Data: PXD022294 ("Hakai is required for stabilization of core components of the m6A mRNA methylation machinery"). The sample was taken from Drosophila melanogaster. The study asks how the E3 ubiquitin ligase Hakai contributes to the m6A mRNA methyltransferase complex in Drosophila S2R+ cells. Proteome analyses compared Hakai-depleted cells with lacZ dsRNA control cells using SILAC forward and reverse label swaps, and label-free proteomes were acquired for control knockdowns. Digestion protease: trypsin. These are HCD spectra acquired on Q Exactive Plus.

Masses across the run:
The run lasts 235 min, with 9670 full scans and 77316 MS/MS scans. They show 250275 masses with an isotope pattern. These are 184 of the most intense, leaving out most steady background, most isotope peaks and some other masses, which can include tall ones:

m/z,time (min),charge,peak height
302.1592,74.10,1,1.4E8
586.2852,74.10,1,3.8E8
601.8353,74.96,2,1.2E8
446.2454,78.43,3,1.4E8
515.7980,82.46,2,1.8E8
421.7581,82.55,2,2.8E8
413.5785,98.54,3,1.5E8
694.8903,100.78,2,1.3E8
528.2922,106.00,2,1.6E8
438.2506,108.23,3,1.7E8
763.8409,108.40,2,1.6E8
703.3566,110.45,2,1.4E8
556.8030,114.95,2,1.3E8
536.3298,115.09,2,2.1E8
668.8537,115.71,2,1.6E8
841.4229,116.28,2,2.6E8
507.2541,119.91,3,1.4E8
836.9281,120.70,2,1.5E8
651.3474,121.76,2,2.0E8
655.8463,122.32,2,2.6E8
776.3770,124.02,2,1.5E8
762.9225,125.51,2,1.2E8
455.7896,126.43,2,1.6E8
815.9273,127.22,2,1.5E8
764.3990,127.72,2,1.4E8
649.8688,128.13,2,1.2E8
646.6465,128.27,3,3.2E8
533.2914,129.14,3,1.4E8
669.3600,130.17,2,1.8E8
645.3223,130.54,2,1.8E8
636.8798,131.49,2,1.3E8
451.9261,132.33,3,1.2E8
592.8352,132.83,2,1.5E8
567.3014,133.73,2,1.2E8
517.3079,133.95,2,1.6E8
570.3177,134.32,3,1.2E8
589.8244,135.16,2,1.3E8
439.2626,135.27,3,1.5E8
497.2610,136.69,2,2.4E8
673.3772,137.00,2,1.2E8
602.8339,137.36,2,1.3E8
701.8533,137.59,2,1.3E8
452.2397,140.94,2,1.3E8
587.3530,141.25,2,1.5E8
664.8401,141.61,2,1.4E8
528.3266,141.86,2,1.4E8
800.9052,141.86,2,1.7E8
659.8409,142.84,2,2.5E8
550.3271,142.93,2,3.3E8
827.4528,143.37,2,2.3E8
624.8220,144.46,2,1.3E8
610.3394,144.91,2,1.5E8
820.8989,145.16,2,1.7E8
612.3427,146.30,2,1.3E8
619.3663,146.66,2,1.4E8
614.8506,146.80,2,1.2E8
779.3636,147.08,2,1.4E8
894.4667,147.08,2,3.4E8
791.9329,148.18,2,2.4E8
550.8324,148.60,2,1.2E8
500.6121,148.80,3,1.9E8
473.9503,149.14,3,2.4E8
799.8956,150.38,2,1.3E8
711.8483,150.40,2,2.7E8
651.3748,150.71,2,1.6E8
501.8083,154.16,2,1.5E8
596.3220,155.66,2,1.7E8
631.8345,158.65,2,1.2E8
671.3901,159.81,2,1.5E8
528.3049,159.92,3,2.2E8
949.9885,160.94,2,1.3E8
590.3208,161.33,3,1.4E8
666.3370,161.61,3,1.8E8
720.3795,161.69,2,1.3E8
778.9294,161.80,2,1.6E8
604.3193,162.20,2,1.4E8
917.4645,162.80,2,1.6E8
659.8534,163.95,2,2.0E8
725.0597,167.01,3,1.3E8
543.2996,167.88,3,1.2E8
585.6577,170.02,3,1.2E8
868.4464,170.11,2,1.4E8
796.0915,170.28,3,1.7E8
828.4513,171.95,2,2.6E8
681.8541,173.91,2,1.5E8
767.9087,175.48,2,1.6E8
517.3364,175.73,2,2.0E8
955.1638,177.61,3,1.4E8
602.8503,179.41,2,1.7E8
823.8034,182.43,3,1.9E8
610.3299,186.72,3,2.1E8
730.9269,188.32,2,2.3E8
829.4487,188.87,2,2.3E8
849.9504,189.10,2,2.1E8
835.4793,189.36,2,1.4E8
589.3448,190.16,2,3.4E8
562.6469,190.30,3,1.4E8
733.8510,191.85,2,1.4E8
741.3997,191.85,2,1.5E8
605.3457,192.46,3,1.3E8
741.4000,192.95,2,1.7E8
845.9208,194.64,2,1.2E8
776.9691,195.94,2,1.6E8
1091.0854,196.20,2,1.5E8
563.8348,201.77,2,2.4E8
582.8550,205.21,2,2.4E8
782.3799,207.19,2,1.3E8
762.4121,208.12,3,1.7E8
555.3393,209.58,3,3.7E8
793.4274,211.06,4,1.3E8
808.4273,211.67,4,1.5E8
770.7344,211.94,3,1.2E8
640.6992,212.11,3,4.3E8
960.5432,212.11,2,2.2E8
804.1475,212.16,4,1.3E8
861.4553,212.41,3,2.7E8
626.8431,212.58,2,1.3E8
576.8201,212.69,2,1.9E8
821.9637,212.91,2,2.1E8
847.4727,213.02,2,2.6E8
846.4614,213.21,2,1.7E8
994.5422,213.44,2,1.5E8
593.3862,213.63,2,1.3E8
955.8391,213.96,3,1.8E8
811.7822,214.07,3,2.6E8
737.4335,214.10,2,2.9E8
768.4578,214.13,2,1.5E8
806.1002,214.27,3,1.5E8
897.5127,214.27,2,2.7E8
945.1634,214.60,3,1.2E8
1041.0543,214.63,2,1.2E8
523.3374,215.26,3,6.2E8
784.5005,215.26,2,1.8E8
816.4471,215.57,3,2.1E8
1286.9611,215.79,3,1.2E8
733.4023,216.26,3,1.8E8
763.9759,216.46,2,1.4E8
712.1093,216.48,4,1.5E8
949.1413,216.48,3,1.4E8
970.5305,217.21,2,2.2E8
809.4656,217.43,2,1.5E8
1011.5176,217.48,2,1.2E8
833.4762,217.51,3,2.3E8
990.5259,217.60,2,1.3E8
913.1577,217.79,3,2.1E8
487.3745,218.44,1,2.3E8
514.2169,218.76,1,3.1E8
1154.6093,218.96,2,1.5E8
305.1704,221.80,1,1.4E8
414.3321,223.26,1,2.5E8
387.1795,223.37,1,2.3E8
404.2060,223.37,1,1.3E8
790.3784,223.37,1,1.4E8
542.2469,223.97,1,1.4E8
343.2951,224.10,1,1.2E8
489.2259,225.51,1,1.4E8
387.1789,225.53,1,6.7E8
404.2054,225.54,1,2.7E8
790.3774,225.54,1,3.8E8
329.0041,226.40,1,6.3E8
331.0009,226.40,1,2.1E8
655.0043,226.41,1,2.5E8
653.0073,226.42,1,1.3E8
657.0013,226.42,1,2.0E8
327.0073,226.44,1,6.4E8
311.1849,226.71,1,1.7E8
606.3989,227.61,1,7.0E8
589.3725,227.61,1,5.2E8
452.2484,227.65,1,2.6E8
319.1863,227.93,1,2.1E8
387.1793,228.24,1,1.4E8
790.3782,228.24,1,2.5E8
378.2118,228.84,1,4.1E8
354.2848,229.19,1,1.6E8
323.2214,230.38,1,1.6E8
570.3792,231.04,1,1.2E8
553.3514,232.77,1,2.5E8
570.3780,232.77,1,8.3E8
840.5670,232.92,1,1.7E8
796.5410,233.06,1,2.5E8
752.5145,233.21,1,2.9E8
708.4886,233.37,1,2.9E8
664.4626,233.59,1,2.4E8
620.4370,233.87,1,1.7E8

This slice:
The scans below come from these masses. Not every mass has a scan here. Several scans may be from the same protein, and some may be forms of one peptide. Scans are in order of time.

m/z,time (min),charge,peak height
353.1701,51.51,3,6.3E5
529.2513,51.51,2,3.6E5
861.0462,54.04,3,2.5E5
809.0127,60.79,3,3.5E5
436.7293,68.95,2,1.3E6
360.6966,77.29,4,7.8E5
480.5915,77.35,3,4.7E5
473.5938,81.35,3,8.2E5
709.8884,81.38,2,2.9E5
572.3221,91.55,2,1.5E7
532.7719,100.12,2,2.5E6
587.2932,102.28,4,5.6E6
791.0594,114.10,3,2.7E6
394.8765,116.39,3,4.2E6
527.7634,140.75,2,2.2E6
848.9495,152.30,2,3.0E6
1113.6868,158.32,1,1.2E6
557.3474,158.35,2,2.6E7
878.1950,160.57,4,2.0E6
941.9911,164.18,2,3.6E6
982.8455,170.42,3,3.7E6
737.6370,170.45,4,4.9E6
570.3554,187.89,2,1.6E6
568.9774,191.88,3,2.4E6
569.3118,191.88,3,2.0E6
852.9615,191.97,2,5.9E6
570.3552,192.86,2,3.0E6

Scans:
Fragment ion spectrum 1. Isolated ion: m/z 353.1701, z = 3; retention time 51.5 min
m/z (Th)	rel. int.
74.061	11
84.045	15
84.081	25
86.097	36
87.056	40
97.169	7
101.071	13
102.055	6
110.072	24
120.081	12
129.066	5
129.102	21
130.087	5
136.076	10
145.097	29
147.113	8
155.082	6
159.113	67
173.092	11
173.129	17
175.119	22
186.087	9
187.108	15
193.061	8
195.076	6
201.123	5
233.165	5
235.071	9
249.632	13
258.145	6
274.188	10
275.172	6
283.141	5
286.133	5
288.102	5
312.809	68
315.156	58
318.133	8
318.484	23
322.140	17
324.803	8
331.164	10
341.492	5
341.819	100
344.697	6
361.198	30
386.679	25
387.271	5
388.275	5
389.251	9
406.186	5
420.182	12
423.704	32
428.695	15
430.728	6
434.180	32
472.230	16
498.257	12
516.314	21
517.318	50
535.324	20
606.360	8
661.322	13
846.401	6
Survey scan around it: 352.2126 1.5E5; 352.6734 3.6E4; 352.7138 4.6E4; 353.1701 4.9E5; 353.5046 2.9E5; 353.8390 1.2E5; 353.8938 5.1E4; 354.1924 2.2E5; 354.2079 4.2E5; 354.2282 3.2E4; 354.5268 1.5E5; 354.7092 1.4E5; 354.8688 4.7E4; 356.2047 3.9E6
Suggested sequence: NPGQYHWR
Assignment confidence: 0.99
Source protein: Glutamate synthase [NADH] (Glts, M9NFH8)
Assigned peaks: 84.045: imm. Q-NH3 | 87.056: a1 | 101.071: imm. Q | 110.072: imm. H | 136.076: imm. Y | 175.119: y1 | 195.076: b2-NH3 | 249.632: y3++ | 283.141: int. PGQ | 315.156: y7+++ | 331.164: y4++ | 361.198: y2 | 386.679: y5-NH3++ | 423.704: y6++ | 472.230: y7++ | 498.257: y3 | 661.322: y4 | 846.401: y6

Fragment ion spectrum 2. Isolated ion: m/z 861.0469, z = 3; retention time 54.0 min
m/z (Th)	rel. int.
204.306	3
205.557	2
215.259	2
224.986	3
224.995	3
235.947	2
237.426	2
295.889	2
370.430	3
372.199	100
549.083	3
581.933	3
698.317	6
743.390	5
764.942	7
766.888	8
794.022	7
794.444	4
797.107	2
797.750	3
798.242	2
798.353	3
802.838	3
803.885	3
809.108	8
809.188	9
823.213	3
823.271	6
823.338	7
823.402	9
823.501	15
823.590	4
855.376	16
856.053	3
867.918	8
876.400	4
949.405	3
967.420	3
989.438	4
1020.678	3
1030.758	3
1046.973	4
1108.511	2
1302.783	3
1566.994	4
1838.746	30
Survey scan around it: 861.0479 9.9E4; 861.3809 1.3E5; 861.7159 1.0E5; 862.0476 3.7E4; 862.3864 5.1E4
Suggested sequence: SNTGEGGEDSDRYLNQDPNNSRR
Assignment confidence: 0.60
Source protein: Glutamate synthase [NADH] (Glts, M9NFH8), if the peptide is right
Assigned peaks: 372.199: y6++ | 743.390: y6 | 766.888: y12++ | 794.022: y21+++ | 855.376: precursor-NH3+++ | 867.918: y14++ | 1046.973: y18++ | 1838.746: b17

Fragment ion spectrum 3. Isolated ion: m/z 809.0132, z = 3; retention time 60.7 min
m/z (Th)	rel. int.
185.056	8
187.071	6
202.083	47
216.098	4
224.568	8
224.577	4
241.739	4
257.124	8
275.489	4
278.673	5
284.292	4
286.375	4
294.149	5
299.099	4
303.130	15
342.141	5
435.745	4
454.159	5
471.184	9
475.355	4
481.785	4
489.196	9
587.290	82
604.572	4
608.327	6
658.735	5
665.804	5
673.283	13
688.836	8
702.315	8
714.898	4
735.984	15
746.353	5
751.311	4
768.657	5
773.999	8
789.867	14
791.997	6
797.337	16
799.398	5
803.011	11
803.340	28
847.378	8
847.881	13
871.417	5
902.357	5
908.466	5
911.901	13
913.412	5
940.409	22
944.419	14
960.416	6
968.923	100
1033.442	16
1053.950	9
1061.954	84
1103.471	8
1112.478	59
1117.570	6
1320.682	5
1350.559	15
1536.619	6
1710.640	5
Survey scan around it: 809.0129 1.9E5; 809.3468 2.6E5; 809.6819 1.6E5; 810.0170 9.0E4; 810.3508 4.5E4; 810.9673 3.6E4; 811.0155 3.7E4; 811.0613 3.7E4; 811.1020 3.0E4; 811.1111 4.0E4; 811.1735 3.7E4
Suggested sequence: SNTGEGGEDSDRYLNQDPNNSR
Assignment confidence: 0.99
Source protein: Glutamate synthase [NADH] (Glts, M9NFH8)
Assigned peaks: 185.056: b2-NH3 | 187.071: int. GE | 202.083: b2 | 216.098: int. NT | 294.149: y5++ | 303.130: b3 | 342.141: b4-H2O | 471.184: b5-H2O | 489.196: b5 | 587.290: y5 | 688.836: y11++ | 702.315: y6 | 746.353: y12++ | 789.867: y13++ | 803.011: precursor-H2O+++ | 803.340: precursor-NH3+++ | 847.378: y14++ | 847.881: y14++ isotope | 911.901: y15++ | 940.409: y16++ | 944.419: y8 | 960.416: y17-NH3++ | 968.923: y17++ | 1033.442: y18++ | 1061.954: y19++ | 1103.471: y20-H2O++ | 1112.478: y20++

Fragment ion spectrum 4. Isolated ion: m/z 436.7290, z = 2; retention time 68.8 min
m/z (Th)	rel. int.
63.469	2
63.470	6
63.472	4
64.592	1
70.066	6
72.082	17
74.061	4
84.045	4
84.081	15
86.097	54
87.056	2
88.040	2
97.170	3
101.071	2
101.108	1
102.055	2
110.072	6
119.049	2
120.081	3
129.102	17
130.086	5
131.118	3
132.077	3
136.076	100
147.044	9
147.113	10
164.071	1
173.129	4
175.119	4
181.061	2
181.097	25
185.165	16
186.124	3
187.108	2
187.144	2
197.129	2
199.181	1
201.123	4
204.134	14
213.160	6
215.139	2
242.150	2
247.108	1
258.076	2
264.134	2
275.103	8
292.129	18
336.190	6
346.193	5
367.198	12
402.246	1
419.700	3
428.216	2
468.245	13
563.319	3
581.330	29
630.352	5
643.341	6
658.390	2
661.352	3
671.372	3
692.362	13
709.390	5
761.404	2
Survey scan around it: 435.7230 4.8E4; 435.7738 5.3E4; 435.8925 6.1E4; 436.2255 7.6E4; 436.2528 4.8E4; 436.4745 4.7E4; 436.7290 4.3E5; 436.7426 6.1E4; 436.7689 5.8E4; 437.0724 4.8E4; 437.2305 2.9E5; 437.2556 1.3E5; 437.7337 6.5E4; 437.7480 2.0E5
Suggested sequence: YQLTYGK
Assignment confidence: 0.99
Source protein: Glutamate synthase [NADH] (Glts, M9NFH8)
Assigned peaks: 74.061: imm. T | 84.045: imm. Q-NH3 | 84.081: imm. K-NH3 | 86.097: imm. L/I | 101.071: imm. Q | 101.108: imm. K | 129.102: y1-H2O | 130.086: y1-NH3 | 136.076: imm. Y | 147.113: y1 | 186.124: y2-H2O | 187.108: y2-NH3 | 187.144: int. LT-CO | 197.129: int. LT-H2O | 204.134: y2 | 215.139: int. LT | 242.150: int. QL | 264.134: a2 | 275.103: b2-NH3 | 292.129: b2 | 346.193: y6-H2O++ | 367.198: y3 | 428.216: precursor-NH3++ | 468.245: y4 | 563.319: y5-H2O | 581.330: y5 | 692.362: y6-NH3 | 709.390: y6

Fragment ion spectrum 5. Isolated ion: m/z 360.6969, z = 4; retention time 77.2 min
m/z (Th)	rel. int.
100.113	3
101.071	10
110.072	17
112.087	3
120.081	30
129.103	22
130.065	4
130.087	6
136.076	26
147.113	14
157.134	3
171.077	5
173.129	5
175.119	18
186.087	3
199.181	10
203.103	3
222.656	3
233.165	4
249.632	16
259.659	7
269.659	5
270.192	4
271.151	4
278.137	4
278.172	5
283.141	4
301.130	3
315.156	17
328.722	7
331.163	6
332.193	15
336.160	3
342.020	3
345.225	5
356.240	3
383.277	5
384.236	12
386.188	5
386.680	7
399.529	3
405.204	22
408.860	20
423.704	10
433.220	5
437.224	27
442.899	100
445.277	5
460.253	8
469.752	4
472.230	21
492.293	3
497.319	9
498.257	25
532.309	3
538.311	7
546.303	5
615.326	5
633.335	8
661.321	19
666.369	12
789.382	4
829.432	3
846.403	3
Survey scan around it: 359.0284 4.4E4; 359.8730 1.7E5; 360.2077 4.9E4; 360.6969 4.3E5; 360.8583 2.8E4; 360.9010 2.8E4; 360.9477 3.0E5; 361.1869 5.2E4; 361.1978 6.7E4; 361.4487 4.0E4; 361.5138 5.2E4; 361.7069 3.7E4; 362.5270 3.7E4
Compared with scan 1, the neutral mass is about 382.27 Da heavier. Shared peaks include scan 1's y3, y3++, y4, y4++, y6, y6++, y7++ and y7+++.
Suggested sequence: ILRNPGQYHWR
Assignment confidence: 0.99
Source protein: Glutamate synthase [NADH] (Glts, M9NFH8)
Assigned peaks: 101.071: imm. Q | 110.072: imm. H | 112.087: imm. R-NH3 | 136.076: imm. Y | 175.119: y1 | 186.087: int. GQ | 199.181: a2 | 249.632: y3++ | 270.192: int. LR | 271.151: int. RN | 283.141: int. PGQ | 301.130: int. YH | 315.156: y7+++ | 331.163: y4++ | 383.277: b3 | 384.236: int. LRN | 386.680: y5-NH3++ | 405.204: y9+++ | 423.704: y6++ | 442.899: y10+++ | 472.230: y7++ | 497.319: b4 | 498.257: y3 | 633.335: b10++ | 661.321: y4 | 789.382: y5 | 846.403: y6

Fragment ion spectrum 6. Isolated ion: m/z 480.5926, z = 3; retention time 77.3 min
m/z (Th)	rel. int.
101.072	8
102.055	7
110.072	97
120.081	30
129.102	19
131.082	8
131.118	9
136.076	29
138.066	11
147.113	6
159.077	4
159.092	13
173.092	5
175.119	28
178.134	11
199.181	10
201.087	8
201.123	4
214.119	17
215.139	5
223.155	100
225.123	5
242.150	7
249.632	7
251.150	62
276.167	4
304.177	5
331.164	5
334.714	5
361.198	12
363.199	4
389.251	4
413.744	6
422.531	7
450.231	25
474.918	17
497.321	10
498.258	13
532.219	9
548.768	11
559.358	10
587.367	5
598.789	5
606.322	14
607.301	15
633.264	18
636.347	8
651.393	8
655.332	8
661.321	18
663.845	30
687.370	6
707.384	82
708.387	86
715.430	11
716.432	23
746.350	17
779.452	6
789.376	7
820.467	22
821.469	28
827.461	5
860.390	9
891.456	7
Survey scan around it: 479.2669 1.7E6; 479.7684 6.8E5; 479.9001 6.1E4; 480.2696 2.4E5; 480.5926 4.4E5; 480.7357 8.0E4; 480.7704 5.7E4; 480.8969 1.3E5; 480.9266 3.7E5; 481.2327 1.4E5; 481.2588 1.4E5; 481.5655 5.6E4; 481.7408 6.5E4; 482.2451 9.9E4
The same neutral mass as scan 5, in a different charge state and at about the same time. The peaks in common include that scan's b4, y1, y3, y3++, y4, y4++ and y5.
Suggested sequence: ILRNPGQYHWR
Assignment confidence: 0.99
Source protein: Glutamate synthase [NADH] (Glts, M9NFH8)
Assigned peaks: 101.072: imm. Q | 110.072: imm. H | 136.076: imm. Y | 159.092: imm. W | 175.119: y1 | 199.181: a2 | 249.632: y3++ | 331.164: y4++ | 361.198: y2 | 474.918: precursor-NH3+++ | 497.321: b4 | 498.258: y3 | 598.789: y9-NH3++ | 607.301: y9++ | 651.393: b6 | 655.332: y10-NH3++ | 661.321: y4 | 663.845: y10++ | 779.452: b7 | 789.376: y5

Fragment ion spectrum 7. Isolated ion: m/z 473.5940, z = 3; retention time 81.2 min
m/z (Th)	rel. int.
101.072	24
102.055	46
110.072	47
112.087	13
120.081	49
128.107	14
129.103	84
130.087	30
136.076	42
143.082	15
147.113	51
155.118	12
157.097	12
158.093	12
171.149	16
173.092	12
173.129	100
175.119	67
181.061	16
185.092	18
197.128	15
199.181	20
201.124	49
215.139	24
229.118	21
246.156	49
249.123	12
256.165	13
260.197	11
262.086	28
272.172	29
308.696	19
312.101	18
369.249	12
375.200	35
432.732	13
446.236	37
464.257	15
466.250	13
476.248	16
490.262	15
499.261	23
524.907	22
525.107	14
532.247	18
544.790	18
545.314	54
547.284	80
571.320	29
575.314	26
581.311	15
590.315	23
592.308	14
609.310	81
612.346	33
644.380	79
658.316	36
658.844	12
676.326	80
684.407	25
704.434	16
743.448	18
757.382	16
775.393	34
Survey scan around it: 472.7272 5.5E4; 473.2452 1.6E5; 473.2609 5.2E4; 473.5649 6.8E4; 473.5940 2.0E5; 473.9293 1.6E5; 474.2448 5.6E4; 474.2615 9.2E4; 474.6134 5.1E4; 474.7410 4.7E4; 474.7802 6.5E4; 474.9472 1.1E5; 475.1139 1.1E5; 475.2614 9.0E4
Suggested sequence: M[Oxidation]KVGIVVETAEAR
Assignment confidence: 0.99
Source protein: Glutamate synthase [NADH] (Glts, M9NFH8)
Assigned peaks: 102.055: imm. E | 112.087: imm. R-NH3 | 158.093: y1-NH3 | 175.119: y1 | 246.156: y2 | 369.249: int. VGIV | 446.236: y4 | 545.314: b5 | 547.284: y5 | 644.380: b6 | 658.316: y6-H2O | 676.326: y6 | 743.448: b7 | 757.382: y7-H2O | 775.393: y7

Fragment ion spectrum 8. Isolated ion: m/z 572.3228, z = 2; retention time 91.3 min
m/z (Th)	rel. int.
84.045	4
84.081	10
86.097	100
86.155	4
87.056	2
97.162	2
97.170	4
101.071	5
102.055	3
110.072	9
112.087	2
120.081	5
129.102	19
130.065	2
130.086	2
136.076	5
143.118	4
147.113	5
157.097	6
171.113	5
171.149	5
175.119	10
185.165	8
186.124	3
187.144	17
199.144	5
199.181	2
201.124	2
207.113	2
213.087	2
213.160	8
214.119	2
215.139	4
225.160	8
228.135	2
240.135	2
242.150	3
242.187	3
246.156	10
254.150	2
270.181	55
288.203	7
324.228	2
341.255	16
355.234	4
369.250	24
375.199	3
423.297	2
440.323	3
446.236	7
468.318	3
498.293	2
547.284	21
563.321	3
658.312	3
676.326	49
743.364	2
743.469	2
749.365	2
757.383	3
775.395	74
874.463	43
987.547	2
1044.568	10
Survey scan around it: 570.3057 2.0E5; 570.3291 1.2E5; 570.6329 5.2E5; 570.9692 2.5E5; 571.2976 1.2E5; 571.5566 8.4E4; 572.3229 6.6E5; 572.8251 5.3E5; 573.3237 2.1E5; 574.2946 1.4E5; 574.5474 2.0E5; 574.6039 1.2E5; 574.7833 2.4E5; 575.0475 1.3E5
Relative to scan 7, this peptide measures about 275.13 Da lighter. The peaks in common include scan 7's y1, y2, y4, y5, y6 and y7. Moved by the same mass: scan 7's b5 to 270.181 (b3 here), b6 to 369.250 (b4 here), b7 to 468.318 (b5 here).
Suggested sequence: VGIVVETAEAR
Assignment confidence: 0.99
Source protein: Glutamate synthase [NADH] (Glts, M9NFH8)
Assigned peaks: 84.045: imm. E-H2O | 86.097: imm. L/I | 102.055: imm. E | 112.087: imm. R-NH3 | 129.102: a2 | 143.118: int. GI-CO | 157.097: b2 | 171.113: int. GI | 171.149: int. VV-CO | 175.119: y1 | 185.165: int. IV-CO | 199.144: int. VV | 213.160: int. IV | 242.187: a3 | 246.156: y2 | 270.181: b3 | 341.255: a4 | 369.250: b4 | 375.199: y3 | 440.323: a5 | 446.236: y4 | 468.318: b5 | 547.284: y5 | 563.321: precursor-H2O++ | 658.312: y6-H2O | 676.326: y6 | 757.383: y7-H2O | 775.395: y7 | 874.463: y8 | 987.547: y9 | 1044.568: y10

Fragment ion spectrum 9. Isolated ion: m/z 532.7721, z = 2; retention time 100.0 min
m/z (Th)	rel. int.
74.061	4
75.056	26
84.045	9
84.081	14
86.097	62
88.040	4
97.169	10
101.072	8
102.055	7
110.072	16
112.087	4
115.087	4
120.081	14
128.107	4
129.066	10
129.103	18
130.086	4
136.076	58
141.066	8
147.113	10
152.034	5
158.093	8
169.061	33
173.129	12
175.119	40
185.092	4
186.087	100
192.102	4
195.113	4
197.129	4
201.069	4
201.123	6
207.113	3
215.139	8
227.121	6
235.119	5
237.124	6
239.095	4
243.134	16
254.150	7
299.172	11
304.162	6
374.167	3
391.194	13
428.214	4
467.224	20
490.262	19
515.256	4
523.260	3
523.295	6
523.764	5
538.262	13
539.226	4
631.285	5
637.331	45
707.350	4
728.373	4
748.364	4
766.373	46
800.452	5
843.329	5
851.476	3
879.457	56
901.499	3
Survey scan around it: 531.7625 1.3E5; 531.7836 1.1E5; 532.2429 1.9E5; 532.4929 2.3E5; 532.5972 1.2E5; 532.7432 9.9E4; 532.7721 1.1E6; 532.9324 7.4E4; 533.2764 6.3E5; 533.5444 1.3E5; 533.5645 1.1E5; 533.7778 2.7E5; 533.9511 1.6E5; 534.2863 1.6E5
Suggested sequence: GQLEFVTDR
Assignment confidence: 0.99
Source protein: Glutamate synthase [NADH] (Glts, M9NFH8)
Assigned peaks: 74.061: imm. T | 84.045: imm. E-H2O | 86.097: imm. L/I | 88.040: imm. D | 101.072: imm. Q | 102.055: imm. E | 112.087: imm. R-NH3 | 120.081: imm. F | 158.093: a2 | 169.061: b2-NH3 | 173.129: int. VT-CO | 175.119: y1 | 186.087: b2 | 201.123: int. VT | 215.139: int. LE-CO | 237.124: y4-NH3++ | 243.134: int. LE | 299.172: b3 | 374.167: y3-NH3 | 391.194: y3 | 428.214: b4 | 490.262: y4 | 523.764: precursor-H2O++ | 637.331: y5 | 748.364: y6-H2O | 766.373: y6 | 879.457: y7

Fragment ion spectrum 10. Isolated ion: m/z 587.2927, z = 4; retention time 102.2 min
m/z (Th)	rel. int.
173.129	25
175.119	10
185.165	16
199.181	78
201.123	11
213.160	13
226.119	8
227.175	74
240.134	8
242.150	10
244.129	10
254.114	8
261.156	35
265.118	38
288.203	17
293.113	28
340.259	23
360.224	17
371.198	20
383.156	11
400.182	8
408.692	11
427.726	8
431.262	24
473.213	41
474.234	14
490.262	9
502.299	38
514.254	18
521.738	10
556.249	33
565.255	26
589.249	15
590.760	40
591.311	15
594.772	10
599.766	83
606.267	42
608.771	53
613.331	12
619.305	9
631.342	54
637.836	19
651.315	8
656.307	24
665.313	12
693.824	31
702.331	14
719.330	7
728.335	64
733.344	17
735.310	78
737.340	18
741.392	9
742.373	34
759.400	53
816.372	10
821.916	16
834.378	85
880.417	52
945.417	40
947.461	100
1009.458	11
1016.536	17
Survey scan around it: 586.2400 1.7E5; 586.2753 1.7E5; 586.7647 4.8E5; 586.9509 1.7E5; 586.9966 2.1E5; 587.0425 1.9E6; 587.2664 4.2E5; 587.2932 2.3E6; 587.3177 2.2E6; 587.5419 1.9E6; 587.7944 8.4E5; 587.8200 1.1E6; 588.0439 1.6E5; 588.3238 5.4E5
Suggested sequence: HGGEAHINEPSSIGSLQEAAVNK at M+1
Assignment confidence: 0.99
Source protein: Glutamate synthase [NADH] (Glts, M9NFH8)
Assigned peaks: 173.129: int. SI-CO | 201.123: int. SI | 242.150: int. LQ | 244.129: y2-NH3 | 261.156: y2 | 360.224: y3 | 371.198: y7-H2O++ | 400.182: b8-NH3++ | 408.692: b8++ | 431.262: y4 | 473.213: b9++ | 502.299: y5 | 521.738: b10++ | 556.249: b11-H2O++ | 565.255: b11++ | 589.249: b6 | 599.766: b12-H2O++ | 608.771: b12++ | 613.331: y6-H2O | 631.342: y6 | 656.307: b13-H2O++ | 665.313: b13++ | 693.824: b14++ | 702.331: b7 | 728.335: b15-H2O++ | 737.340: b15++ | 741.392: y7-H2O | 742.373: y7-NH3 | 759.400: y7 | 816.372: b8 | 945.417: b9 | 1016.536: y10

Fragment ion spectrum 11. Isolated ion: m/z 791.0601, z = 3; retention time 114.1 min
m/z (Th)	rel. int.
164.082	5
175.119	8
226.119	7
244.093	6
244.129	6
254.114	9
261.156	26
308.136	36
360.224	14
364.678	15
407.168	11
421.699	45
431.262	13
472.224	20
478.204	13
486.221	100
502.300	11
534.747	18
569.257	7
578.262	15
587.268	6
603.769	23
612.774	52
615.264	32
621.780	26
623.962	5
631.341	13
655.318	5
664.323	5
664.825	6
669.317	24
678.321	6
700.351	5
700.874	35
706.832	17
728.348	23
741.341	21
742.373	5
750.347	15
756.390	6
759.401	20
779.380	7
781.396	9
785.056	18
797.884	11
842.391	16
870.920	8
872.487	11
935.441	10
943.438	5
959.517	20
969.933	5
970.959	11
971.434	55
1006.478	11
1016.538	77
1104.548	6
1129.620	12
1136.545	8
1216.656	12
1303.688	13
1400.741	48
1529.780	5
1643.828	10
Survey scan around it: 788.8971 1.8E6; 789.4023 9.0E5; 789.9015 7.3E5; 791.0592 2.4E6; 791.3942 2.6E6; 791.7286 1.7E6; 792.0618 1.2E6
Suggested sequence: [Delta:H(2)C(2)]-HGGEAHINEPSSIGSLQEAAVNK
Assignment confidence: 0.80
Source protein: Glutamate synthase [NADH] (Glts, M9NFH8), if the peptide is right
Assigned peaks: 164.082: b1 | 244.093: int. NE | 244.129: y2-NH3 | 261.156: y2 | 308.136: b6++ | 360.224: y3 | 364.678: b7++ | 407.168: b4 | 421.699: b8++ | 431.262: y4 | 478.204: b5 | 486.221: b9++ | 502.300: y5 | 534.747: b10++ | 569.257: b11-H2O++ | 578.262: b11++ | 587.268: a6 | 612.774: b12-H2O++ | 615.264: b6 | 621.780: b12++ | 631.341: y6 | 669.317: b13-H2O++ | 678.321: b13++ | 700.351: a7 | 700.874: y14++ | 706.832: b14++ | 728.348: b7 | 741.341: b15-H2O++ | 742.373: y7-NH3 | 750.347: b15++ | 756.390: y15-H2O++ | 759.401: y7 | 785.056: precursor-H2O+++ | 797.884: b16-H2O++ | 842.391: b8 | 870.920: b17++ | 872.487: y8 | 935.441: b18++ | 943.438: a9 | 959.517: y9 | 970.959: b19++ | 971.434: b9 | 1006.478: b20++ | 1016.538: y10 | 1104.548: y22++ | 1129.620: y11 | 1216.656: y12 | 1303.688: y13 | 1400.741: y14 | 1529.780: y15 | 1643.828: y16

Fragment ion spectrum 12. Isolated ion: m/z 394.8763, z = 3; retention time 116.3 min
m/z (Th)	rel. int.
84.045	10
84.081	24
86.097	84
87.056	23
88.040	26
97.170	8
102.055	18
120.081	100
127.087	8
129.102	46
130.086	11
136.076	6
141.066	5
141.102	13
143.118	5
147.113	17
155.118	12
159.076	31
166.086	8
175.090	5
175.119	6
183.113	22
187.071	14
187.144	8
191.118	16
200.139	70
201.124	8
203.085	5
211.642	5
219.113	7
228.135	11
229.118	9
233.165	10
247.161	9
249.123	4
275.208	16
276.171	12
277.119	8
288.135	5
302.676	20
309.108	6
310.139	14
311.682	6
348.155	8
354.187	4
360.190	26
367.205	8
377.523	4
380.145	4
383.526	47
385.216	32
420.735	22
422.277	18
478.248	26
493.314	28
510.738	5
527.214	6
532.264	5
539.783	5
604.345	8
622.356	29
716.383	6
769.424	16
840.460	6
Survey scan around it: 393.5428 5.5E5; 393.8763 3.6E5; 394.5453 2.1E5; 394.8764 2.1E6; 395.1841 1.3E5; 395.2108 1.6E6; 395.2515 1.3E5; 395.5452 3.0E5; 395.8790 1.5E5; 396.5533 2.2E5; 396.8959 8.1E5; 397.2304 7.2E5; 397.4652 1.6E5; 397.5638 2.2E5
Suggested sequence: NLDAFEAFKK
Assignment confidence: 0.99
Source protein: Glutamate synthase [NADH] (Glts, M9NFH8)
Assigned peaks: 84.045: imm. E-H2O | 84.081: imm. K-NH3 | 86.097: imm. L/I | 87.056: a1 | 88.040: imm. D | 102.055: imm. E | 120.081: imm. F | 129.102: y1-H2O | 130.086: y1-NH3 | 147.113: y1 | 159.076: int. DA-CO | 187.071: int. DA | 191.118: int. AF-CO | 200.139: a2 | 201.124: int. LD-CO | 211.642: y3++ | 219.113: int. AF | 228.135: b2 | 229.118: int. LD | 247.161: y4++ | 249.123: int. FE-CO | 275.208: y2 | 276.171: int. FK | 277.119: int. FE | 302.676: y5-H2O++ | 311.682: y5++ | 348.155: int. AFE | 385.216: y6++ | 420.735: y7++ | 422.277: y3 | 478.248: y8++ | 493.314: y4 | 604.345: y5-H2O | 622.356: y5 | 769.424: y6 | 840.460: y7

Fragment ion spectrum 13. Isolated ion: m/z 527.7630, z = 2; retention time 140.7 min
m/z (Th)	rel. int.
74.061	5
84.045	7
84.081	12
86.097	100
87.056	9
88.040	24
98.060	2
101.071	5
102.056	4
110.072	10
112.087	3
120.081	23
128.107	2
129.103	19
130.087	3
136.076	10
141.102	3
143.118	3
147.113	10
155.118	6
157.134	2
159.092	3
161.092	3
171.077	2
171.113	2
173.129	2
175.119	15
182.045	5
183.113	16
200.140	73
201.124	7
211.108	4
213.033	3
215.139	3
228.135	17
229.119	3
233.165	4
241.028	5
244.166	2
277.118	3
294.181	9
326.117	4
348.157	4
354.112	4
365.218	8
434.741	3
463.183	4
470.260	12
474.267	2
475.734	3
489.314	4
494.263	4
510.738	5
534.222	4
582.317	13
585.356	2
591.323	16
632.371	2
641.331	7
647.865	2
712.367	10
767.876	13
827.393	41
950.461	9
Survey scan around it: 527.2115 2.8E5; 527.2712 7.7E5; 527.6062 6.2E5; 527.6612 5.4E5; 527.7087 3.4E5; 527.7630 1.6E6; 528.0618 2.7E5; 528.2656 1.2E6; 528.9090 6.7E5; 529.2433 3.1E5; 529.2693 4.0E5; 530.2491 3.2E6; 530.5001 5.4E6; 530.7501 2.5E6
Against scan 12, the neutral mass is about 128.10 Da lighter. The peaks in common include that scan's b2 and y1. Moved by the same mass: that scan's y3 to 294.181 (y2 here), y4 to 365.218 (y3 here), y5 to 494.263 (y4 here), y6 to 641.331 (y5 here), y7 to 712.367 (y6 here).
Suggested sequence: NLDAFEAFK
Assignment confidence: 0.99
Source protein: Glutamate synthase [NADH] (Glts, M9NFH8)
Assigned peaks: 84.045: imm. E-H2O | 84.081: imm. K-NH3 | 86.097: imm. L/I | 87.056: a1 | 88.040: imm. D | 102.056: imm. E | 120.081: imm. F | 129.103: y1-H2O | 130.087: y1-NH3 | 147.113: y1 | 200.140: a2 | 201.124: int. LD-CO | 211.108: b2-NH3 | 228.135: b2 | 229.119: int. LD | 277.118: int. FE | 294.181: y2 | 348.157: int. AFE | 365.218: y3 | 463.183: int. DAFE | 494.263: y4 | 641.331: y5 | 712.367: y6 | 827.393: y7

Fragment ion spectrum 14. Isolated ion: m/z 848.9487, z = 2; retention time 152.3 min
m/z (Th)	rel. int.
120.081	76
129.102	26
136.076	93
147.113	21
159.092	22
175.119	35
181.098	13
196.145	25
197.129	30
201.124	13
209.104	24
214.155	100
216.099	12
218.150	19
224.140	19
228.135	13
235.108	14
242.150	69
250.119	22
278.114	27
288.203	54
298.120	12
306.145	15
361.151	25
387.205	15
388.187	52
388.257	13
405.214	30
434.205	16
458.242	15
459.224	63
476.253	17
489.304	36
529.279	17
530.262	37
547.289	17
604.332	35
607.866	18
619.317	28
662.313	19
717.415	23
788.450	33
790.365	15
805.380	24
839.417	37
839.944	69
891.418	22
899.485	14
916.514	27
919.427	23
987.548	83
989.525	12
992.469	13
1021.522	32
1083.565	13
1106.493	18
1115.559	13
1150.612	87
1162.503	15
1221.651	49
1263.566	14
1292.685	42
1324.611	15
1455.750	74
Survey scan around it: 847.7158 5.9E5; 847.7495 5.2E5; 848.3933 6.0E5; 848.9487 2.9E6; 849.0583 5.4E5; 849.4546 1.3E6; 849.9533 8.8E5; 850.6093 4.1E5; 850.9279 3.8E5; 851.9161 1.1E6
Suggested sequence: QIYAAYAQAIDTGIAK
Assignment confidence: 0.99
Source protein: Glutamate synthase [NADH] (Glts, M9NFH8)
Assigned peaks: 129.102: y1-H2O | 136.076: imm. Y | 147.113: y1 | 201.124: y2-NH3 | 214.155: a2 | 218.150: y2 | 224.140: b2-H2O | 235.108: int. YA | 242.150: b2 | 306.145: int. YAA | 387.205: b3-H2O | 388.187: b3-NH3 | 388.257: y4 | 405.214: b3 | 434.205: int. AYAQ | 458.242: b4-H2O | 459.224: b4-NH3 | 476.253: b4 | 489.304: y5 | 529.279: b5-H2O | 530.262: b5-NH3 | 547.289: b5 | 604.332: y6 | 717.415: y7 | 788.450: y8 | 839.944: precursor-H2O++ | 899.485: y9-NH3 | 916.514: y9 | 987.548: y10 | 1150.612: y11 | 1221.651: y12 | 1292.685: y13 | 1455.750: y14

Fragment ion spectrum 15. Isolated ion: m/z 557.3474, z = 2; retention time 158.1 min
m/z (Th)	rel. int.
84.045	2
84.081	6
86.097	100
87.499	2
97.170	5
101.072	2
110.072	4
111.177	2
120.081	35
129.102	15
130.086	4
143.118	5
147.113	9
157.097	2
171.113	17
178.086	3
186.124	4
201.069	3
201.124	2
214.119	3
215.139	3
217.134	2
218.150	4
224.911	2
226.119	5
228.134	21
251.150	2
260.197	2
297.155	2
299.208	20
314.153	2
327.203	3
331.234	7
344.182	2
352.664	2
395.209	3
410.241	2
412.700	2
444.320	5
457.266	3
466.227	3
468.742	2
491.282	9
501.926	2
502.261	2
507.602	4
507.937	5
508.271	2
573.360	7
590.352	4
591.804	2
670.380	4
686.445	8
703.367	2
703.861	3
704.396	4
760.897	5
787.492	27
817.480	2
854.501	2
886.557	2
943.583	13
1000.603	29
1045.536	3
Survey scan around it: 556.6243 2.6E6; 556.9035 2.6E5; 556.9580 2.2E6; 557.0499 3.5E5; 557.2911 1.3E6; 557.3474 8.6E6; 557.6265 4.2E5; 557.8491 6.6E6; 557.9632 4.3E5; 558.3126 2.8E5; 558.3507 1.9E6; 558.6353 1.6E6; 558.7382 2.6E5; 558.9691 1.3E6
Suggested sequence: IGGVTLEILAK
Assignment confidence: 0.99
Source protein: Glutamate synthase [NADH] (Glts, M9NFH8)
Assigned peaks: 84.045: imm. E-H2O | 84.081: imm. K-NH3 | 86.097: imm. L/I | 129.102: y1-H2O | 130.086: y1-NH3 | 143.118: a2 | 147.113: y1 | 157.097: int. GV | 171.113: b2 | 201.124: y2-NH3 | 214.119: int. GGV | 215.139: int. TL | 218.150: y2 | 228.134: b3 | 299.208: a4 | 327.203: b4 | 331.234: y3 | 344.182: int. TLE | 410.241: b5-H2O | 444.320: y4 | 457.266: int. TLEI | 573.360: y5 | 670.380: b7 | 686.445: y6 | 787.492: y7 | 886.557: y8 | 943.583: y9 | 1000.603: y10
Likely interfering peptide: FPQLHC[Nethylmaleimide]LNVGSSIK (3+), giving 260.197: y2 | 491.282: y5 | 590.352: y6 | 704.396: y7 | 817.480: y8 | 1045.536: y9

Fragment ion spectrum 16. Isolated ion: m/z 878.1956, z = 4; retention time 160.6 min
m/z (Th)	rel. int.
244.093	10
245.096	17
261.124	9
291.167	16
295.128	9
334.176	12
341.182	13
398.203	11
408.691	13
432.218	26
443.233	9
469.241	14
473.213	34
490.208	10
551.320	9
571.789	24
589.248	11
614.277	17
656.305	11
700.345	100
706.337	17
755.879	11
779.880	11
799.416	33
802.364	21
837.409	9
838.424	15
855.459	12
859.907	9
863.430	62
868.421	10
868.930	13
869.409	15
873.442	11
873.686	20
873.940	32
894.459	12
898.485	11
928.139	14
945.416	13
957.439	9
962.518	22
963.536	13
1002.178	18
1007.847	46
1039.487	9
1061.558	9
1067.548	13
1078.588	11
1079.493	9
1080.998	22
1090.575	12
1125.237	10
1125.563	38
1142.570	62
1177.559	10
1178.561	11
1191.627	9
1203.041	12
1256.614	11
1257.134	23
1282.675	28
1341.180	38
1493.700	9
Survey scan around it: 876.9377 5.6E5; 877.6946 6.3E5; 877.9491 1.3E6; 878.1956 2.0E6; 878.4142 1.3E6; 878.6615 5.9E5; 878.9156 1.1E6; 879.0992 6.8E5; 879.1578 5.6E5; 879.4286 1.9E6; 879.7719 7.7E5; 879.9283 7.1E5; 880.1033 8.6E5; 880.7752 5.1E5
Suggested sequence: HGGEAHINEPSSIGSLQEAAVNKNLDAFEAFKK at M+1
Assignment confidence: 0.40
Source protein: Glutamate synthase [NADH] (Glts, M9NFH8), if the peptide is right
Assigned peaks: 295.128: b6++ | 408.691: b8++ | 469.241: y8-H2O++ | 473.213: b9++ | 589.248: b6 | 656.305: b13-H2O++ | 855.459: y24+++ | 873.442: precursor-H2O++++ | 873.686: precursor-NH3++++ | 873.940: precursor-NH3++++ isotope | 945.416: b9 | 1090.575: y20++ | 1282.675: y24++

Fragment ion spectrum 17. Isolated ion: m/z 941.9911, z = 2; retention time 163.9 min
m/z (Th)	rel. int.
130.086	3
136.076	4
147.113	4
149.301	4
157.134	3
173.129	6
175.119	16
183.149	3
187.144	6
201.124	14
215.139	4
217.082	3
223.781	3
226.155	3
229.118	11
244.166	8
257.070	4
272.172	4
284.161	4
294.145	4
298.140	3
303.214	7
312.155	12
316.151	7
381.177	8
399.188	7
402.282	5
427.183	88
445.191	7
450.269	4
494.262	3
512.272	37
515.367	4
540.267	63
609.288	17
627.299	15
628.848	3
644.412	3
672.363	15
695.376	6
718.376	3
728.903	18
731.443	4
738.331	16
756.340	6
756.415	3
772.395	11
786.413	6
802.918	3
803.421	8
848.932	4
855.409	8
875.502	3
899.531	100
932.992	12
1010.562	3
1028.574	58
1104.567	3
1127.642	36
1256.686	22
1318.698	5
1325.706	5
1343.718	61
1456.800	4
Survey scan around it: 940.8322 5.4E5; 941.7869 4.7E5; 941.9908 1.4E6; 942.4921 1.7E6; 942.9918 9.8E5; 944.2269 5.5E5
Suggested sequence: [Gln->pyro-Glu]-QSIDISEVEPASEIVKR
Assignment confidence: 0.99
Source protein: Glutamate synthase [NADH] (Glts, M9NFH8)
Assigned peaks: 173.129: int. SI-CO | 175.119: y1 | 201.124: int. SI | 217.082: int. SE | 229.118: int. ID | 284.161: a3 | 294.145: b3-H2O | 298.140: int. EPA | 303.214: y2 | 312.155: b3 | 316.151: int. SID | 399.188: a4 | 402.282: y3 | 427.183: b4 | 445.191: int. DISE | 450.269: y8++ | 512.272: a5 | 515.367: y4 | 540.267: b5 | 609.288: b6-H2O | 627.299: b6 | 628.848: y11++ | 644.412: y5 | 672.363: y12++ | 728.903: y13++ | 731.443: y6 | 738.331: b7-H2O | 756.340: b7 | 786.413: y14++ | 855.409: b8 | 899.531: y8 | 932.992: precursor-H2O++ | 1010.562: y9-H2O | 1028.574: y9 | 1127.642: y10 | 1256.686: y11 | 1325.706: y12-H2O | 1343.718: y12 | 1456.800: y13

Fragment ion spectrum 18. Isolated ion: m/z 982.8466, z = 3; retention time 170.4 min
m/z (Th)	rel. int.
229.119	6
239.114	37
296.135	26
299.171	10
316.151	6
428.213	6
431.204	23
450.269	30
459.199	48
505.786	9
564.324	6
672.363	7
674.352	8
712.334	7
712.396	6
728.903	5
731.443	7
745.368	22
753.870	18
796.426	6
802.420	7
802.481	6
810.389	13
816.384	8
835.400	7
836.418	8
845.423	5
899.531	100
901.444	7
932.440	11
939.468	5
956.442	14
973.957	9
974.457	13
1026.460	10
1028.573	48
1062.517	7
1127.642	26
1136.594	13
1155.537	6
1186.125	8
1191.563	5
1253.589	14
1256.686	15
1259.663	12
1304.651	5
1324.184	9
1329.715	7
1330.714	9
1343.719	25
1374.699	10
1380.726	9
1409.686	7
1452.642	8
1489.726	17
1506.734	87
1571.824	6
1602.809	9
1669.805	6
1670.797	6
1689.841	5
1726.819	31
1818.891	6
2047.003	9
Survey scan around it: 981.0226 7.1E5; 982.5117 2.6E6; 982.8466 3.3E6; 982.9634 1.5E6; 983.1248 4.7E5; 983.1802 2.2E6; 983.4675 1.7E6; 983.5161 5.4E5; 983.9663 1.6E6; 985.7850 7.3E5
Suggested sequence: GQLEFVTDRQSIDISEVEPASEIVKR at M+1
Assignment confidence: 0.99
Source protein: Glutamate synthase [NADH] (Glts, M9NFH8)
Assigned peaks: 229.119: int. ID | 299.171: b3 | 316.151: int. VTD | 428.213: b4 | 450.269: y8++ | 505.786: y9-H2O++ | 564.324: y10++ | 672.363: y12++ | 674.352: b6 | 728.903: y13++ | 731.443: y6 | 745.368: b13++ | 802.481: y7 | 836.418: b15-H2O++ | 845.423: b15++ | 899.531: y8 | 1028.573: y9 | 1127.642: y10 | 1136.594: y20++ | 1186.125: y21++ | 1256.686: y11 | 1259.663: y22++ | 1324.184: y23++ | 1343.719: y12 | 1374.699: b12 | 1380.726: y24++ | 1489.726: b13 | 1571.824: y14 | 1602.809: b14 | 1689.841: b15 | 1818.891: b16 | 2047.003: b18

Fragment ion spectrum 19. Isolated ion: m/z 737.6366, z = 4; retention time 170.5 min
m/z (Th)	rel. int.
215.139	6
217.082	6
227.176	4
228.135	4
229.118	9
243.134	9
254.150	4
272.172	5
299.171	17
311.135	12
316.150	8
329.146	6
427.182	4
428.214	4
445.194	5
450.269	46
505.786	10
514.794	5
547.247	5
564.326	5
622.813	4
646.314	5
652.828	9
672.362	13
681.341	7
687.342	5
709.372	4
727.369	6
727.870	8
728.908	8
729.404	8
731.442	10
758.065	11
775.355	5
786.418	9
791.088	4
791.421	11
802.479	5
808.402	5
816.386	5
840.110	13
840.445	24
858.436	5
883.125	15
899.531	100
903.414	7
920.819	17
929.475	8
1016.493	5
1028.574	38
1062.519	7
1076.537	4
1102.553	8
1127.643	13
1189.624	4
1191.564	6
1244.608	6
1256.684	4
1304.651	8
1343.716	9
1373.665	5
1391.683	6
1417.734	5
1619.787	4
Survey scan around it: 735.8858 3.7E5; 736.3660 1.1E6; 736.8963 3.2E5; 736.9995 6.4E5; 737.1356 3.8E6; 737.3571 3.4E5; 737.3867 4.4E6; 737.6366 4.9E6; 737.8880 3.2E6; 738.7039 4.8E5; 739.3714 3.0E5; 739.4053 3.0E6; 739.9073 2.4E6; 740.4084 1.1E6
Suggested sequence: GQLEFVTDRQSIDISEVEPASEIVKR at M+2
Assignment confidence: 0.98
Source protein: Glutamate synthase [NADH] (Glts, M9NFH8)
Assigned peaks: 215.139: int. LE-CO | 217.082: int. TD | 229.118: int. ID | 243.134: int. LE | 299.171: b3 | 316.150: int. VTD | 428.214: b4 | 445.194: int. DISE | 450.269: y8++ | 505.786: y9-H2O++ | 514.794: y9++ | 564.326: y10++ | 672.362: y12++ | 728.908: y13++ | 729.404: y13++ isotope | 731.442: y6 | 758.065: y20+++ | 786.418: y14++ | 791.088: y21+++ | 791.421: y21+++ isotope | 802.479: y7 | 840.110: y22+++ | 840.445: y22+++ isotope | 883.125: y23+++ | 899.531: y8 | 920.819: y24+++ | 1028.574: y9 | 1127.643: y10 | 1256.684: y11 | 1343.716: y12

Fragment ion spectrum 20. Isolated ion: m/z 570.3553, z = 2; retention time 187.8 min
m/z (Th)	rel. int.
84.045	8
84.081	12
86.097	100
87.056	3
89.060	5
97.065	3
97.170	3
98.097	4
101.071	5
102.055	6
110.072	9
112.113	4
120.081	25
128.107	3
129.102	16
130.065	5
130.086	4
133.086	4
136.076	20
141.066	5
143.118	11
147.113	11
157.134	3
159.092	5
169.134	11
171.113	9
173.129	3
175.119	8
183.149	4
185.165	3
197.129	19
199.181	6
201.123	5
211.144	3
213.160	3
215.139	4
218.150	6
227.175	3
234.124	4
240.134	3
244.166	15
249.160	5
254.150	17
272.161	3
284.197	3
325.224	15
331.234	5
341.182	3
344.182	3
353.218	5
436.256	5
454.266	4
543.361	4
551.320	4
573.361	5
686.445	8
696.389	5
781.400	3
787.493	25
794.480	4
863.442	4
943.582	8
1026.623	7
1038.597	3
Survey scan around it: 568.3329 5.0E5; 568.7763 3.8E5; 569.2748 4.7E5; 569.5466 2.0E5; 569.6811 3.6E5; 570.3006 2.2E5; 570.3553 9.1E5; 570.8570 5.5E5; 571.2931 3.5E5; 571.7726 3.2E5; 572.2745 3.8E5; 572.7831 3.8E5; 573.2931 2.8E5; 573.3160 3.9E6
Relative to scan 15, this peptide measures about 26.02 Da heavier. The peaks in common include scan 15's y1, y2, y3, y5, y6, y7 and y9. Moved by the same mass: scan 15's b2 to 197.129, b3 to 254.150, b4 to 353.218, b7 to 696.389.
Suggested sequence: [Delta:H(2)C(2)]-IGGVTLEILAK
Assignment confidence: 0.70
Source protein: Glutamate synthase [NADH] (Glts, M9NFH8), if the peptide is right
Assigned peaks: 84.045: imm. E-H2O | 84.081: imm. K-NH3 | 86.097: imm. L/I | 102.055: imm. E | 112.113: a1 | 129.102: y1-H2O | 130.086: y1-NH3 | 147.113: y1 | 169.134: a2 | 197.129: b2 | 199.181: int. IL-CO | 201.123: y2-NH3 | 215.139: int. TL | 218.150: y2 | 227.175: int. IL | 254.150: b3 | 325.224: a4 | 331.234: y3 | 344.182: int. TLE | 353.218: b4 | 436.256: b5-H2O | 454.266: b5 | 573.361: y5 | 686.445: y6 | 696.389: b7 | 787.493: y7 | 943.582: y9

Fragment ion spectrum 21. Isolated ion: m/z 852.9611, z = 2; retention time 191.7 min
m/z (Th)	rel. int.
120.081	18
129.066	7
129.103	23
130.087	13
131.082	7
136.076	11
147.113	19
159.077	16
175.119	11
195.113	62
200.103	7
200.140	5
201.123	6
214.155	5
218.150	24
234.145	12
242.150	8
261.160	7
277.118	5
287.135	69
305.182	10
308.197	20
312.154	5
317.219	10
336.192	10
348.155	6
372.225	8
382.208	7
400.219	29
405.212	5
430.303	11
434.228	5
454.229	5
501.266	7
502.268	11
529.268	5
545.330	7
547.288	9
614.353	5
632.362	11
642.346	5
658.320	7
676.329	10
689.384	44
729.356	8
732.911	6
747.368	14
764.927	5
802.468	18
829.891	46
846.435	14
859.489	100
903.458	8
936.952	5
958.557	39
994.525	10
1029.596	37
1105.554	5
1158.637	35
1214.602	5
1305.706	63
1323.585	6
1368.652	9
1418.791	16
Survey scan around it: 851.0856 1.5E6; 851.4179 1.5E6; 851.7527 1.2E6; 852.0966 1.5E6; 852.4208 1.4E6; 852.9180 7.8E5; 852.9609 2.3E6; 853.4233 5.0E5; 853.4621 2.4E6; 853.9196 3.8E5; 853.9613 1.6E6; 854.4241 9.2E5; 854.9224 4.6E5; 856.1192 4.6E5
Suggested sequence: SAQIFEAVGLGSDLVAK
Assignment confidence: 0.99
Source protein: Glutamate synthase [NADH] (Glts, M9NFH8)
Assigned peaks: 120.081: imm. F | 129.103: y1-H2O | 130.087: y1-NH3 | 131.082: a2 | 147.113: y1 | 159.077: b2 | 200.103: int. AQ | 200.140: y2-H2O | 201.123: y2-NH3 | 214.155: int. QI-CO | 218.150: y2 | 242.150: int. QI | 261.160: int. IF | 277.118: int. FE | 287.135: b3 | 317.219: y3 | 348.155: int. FEA | 372.225: a4 | 382.208: b4-H2O | 400.219: b4 | 430.303: y4 | 545.330: y5 | 547.288: b5 | 614.353: y6-H2O | 632.362: y6 | 658.320: b6-H2O | 676.329: b6 | 689.384: y7 | 729.356: b7-H2O | 747.368: b7 | 764.927: y15-H2O++ | 802.468: y8 | 846.435: b8 | 859.489: y9 | 903.458: b9 | 958.557: y10 | 1029.596: y11 | 1158.637: y12 | 1305.706: y13 | 1418.791: y14

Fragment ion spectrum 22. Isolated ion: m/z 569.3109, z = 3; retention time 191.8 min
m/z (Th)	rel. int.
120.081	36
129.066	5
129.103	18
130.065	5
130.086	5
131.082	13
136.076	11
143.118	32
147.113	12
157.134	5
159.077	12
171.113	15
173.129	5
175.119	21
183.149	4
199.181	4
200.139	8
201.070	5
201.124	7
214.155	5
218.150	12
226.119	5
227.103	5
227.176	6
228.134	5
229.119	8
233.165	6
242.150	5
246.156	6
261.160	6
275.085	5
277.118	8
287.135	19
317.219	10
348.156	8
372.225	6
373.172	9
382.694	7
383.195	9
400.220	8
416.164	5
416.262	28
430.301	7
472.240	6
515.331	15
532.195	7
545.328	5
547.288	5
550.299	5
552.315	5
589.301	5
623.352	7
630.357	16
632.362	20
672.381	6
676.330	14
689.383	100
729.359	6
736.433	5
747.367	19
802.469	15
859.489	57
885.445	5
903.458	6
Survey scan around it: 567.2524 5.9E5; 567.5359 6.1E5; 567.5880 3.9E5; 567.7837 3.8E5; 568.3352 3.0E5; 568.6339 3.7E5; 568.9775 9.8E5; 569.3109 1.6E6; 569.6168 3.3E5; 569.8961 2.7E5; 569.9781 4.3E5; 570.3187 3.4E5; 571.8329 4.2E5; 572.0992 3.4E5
Suggested sequence: SAQIFEAVGLGSDLVAK at M+1
Assignment confidence: 0.99
Source protein: Glutamate synthase [NADH] (Glts, M9NFH8)
Assigned peaks: 120.081: imm. F | 129.103: y1-H2O | 130.086: y1-NH3 | 131.082: a2 | 143.118: int. AV-CO | 147.113: y1 | 159.077: b2 | 171.113: int. AV | 200.139: y2-H2O | 201.124: y2-NH3 | 214.155: int. QI-CO | 218.150: y2 | 228.134: int. AVG | 229.119: int. DL | 233.165: int. IF-CO | 242.150: int. QI | 261.160: int. IF | 277.118: int. FE | 287.135: b3 | 317.219: y3 | 348.156: int. FEA | 372.225: a4 | 373.172: int. LGSD | 383.195: b4-NH3 | 400.220: b4 | 430.301: y4 | 545.328: y5 | 547.288: b5 | 632.362: y6 | 676.330: b6 | 689.383: y7 | 729.359: b7-H2O | 747.367: b7 | 802.469: y8 | 859.489: y9 | 885.445: b9-H2O | 903.458: b9

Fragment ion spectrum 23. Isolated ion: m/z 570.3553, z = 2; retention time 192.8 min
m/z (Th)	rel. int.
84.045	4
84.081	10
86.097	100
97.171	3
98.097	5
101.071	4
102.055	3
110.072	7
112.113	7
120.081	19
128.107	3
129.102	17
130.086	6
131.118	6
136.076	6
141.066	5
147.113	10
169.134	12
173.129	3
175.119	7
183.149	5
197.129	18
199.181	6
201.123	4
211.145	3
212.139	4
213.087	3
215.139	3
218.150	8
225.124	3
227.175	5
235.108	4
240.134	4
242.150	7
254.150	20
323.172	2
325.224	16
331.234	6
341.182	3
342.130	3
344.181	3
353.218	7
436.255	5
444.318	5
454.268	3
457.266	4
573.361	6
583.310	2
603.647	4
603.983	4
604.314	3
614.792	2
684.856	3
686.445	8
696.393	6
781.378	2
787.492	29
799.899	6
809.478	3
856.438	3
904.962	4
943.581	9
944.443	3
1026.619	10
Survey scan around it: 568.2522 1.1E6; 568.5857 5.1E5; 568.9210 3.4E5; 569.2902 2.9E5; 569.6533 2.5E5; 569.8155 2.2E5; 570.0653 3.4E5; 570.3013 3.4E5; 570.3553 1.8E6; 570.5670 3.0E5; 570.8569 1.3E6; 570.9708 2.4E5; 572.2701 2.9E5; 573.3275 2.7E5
Relative to scan 15, the neutral mass is about 26.02 Da heavier. Shared peaks include scan 15's y1, y2, y3, y4, y5, y6, y7 and y9. Moved by the same mass: that scan's b2 to 197.129, b3 to 254.150, b4 to 353.218, b7 to 696.393.
Suggested sequence: [Delta:H(2)C(2)]-IGGVTLEILAK
Assignment confidence: 0.65
Source protein: Glutamate synthase [NADH] (Glts, M9NFH8), if the peptide is right
Assigned peaks: 84.045: imm. E-H2O | 84.081: imm. K-NH3 | 86.097: imm. L/I | 102.055: imm. E | 112.113: a1 | 129.102: y1-H2O | 130.086: y1-NH3 | 147.113: y1 | 169.134: a2 | 197.129: b2 | 199.181: int. IL-CO | 201.123: y2-NH3 | 215.139: int. TL | 218.150: y2 | 227.175: int. IL | 254.150: b3 | 325.224: a4 | 331.234: y3 | 344.181: int. TLE | 353.218: b4 | 436.255: b5-H2O | 444.318: y4 | 454.268: b5 | 457.266: int. TLEI | 573.361: y5 | 686.445: y6 | 696.393: b7 | 787.492: y7 | 809.478: b8 | 943.581: y9

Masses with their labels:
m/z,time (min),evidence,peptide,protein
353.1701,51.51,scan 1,NPGQYHWR,Glts
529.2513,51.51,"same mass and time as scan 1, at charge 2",NPGQYHWR,Glts
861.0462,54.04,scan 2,SNTGEGGEDSDRYLNQDPNNSRR (uncertain),"Glts, if the peptide is right"
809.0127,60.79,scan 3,SNTGEGGEDSDRYLNQDPNNSR,Glts
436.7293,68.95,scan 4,YQLTYGK,Glts
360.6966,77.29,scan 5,ILRNPGQYHWR,Glts
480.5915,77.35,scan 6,ILRNPGQYHWR,Glts
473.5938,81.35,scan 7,M[Oxidation]KVGIVVETAEAR,Glts
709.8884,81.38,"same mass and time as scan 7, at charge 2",M[Oxidation]KVGIVVETAEAR,Glts
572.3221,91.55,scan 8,VGIVVETAEAR,Glts
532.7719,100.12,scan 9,GQLEFVTDR,Glts
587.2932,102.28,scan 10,HGGEAHINEPSSIGSLQEAAVNK at M+1,Glts
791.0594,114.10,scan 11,[Delta:H(2)C(2)]-HGGEAHINEPSSIGSLQEAAVNK (uncertain),"Glts, if the peptide is right"
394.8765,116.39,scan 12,NLDAFEAFKK,Glts
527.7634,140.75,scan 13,NLDAFEAFK,Glts
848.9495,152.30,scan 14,QIYAAYAQAIDTGIAK,Glts
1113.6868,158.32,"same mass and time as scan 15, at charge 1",IGGVTLEILAK,Glts
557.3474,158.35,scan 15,IGGVTLEILAK,Glts
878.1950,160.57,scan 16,HGGEAHINEPSSIGSLQEAAVNKNLDAFEAFKK at M+1 (only a guess),"Glts, if the peptide is right"
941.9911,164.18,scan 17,[Gln->pyro-Glu]-QSIDISEVEPASEIVKR,Glts
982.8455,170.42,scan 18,GQLEFVTDRQSIDISEVEPASEIVKR at M+1,Glts
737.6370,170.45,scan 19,GQLEFVTDRQSIDISEVEPASEIVKR at M+2,Glts
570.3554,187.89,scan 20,[Delta:H(2)C(2)]-IGGVTLEILAK (uncertain),"Glts, if the peptide is right"
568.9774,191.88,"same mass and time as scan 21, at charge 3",SAQIFEAVGLGSDLVAK,Glts
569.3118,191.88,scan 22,SAQIFEAVGLGSDLVAK at M+1,Glts
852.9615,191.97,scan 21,SAQIFEAVGLGSDLVAK,Glts
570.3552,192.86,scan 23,[Delta:H(2)C(2)]-IGGVTLEILAK (uncertain),"Glts, if the peptide is right"

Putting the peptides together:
- Scans 1, 3, 4, 5, 6, 7, 8, 9, 10, 12, 13, 14, 15, 17, 18, 19, 21 and 22: 15 peptides of Glutamate synthase [NADH] (Glts, M9NFH8). These scans cover residues 734-746, 788-803, 818-834, 843-853, 859-865, 872-915, 928-953 and 983-1004 of its 2115 residues. Scans 2, 11, 16, 20 and 23 may belong here too.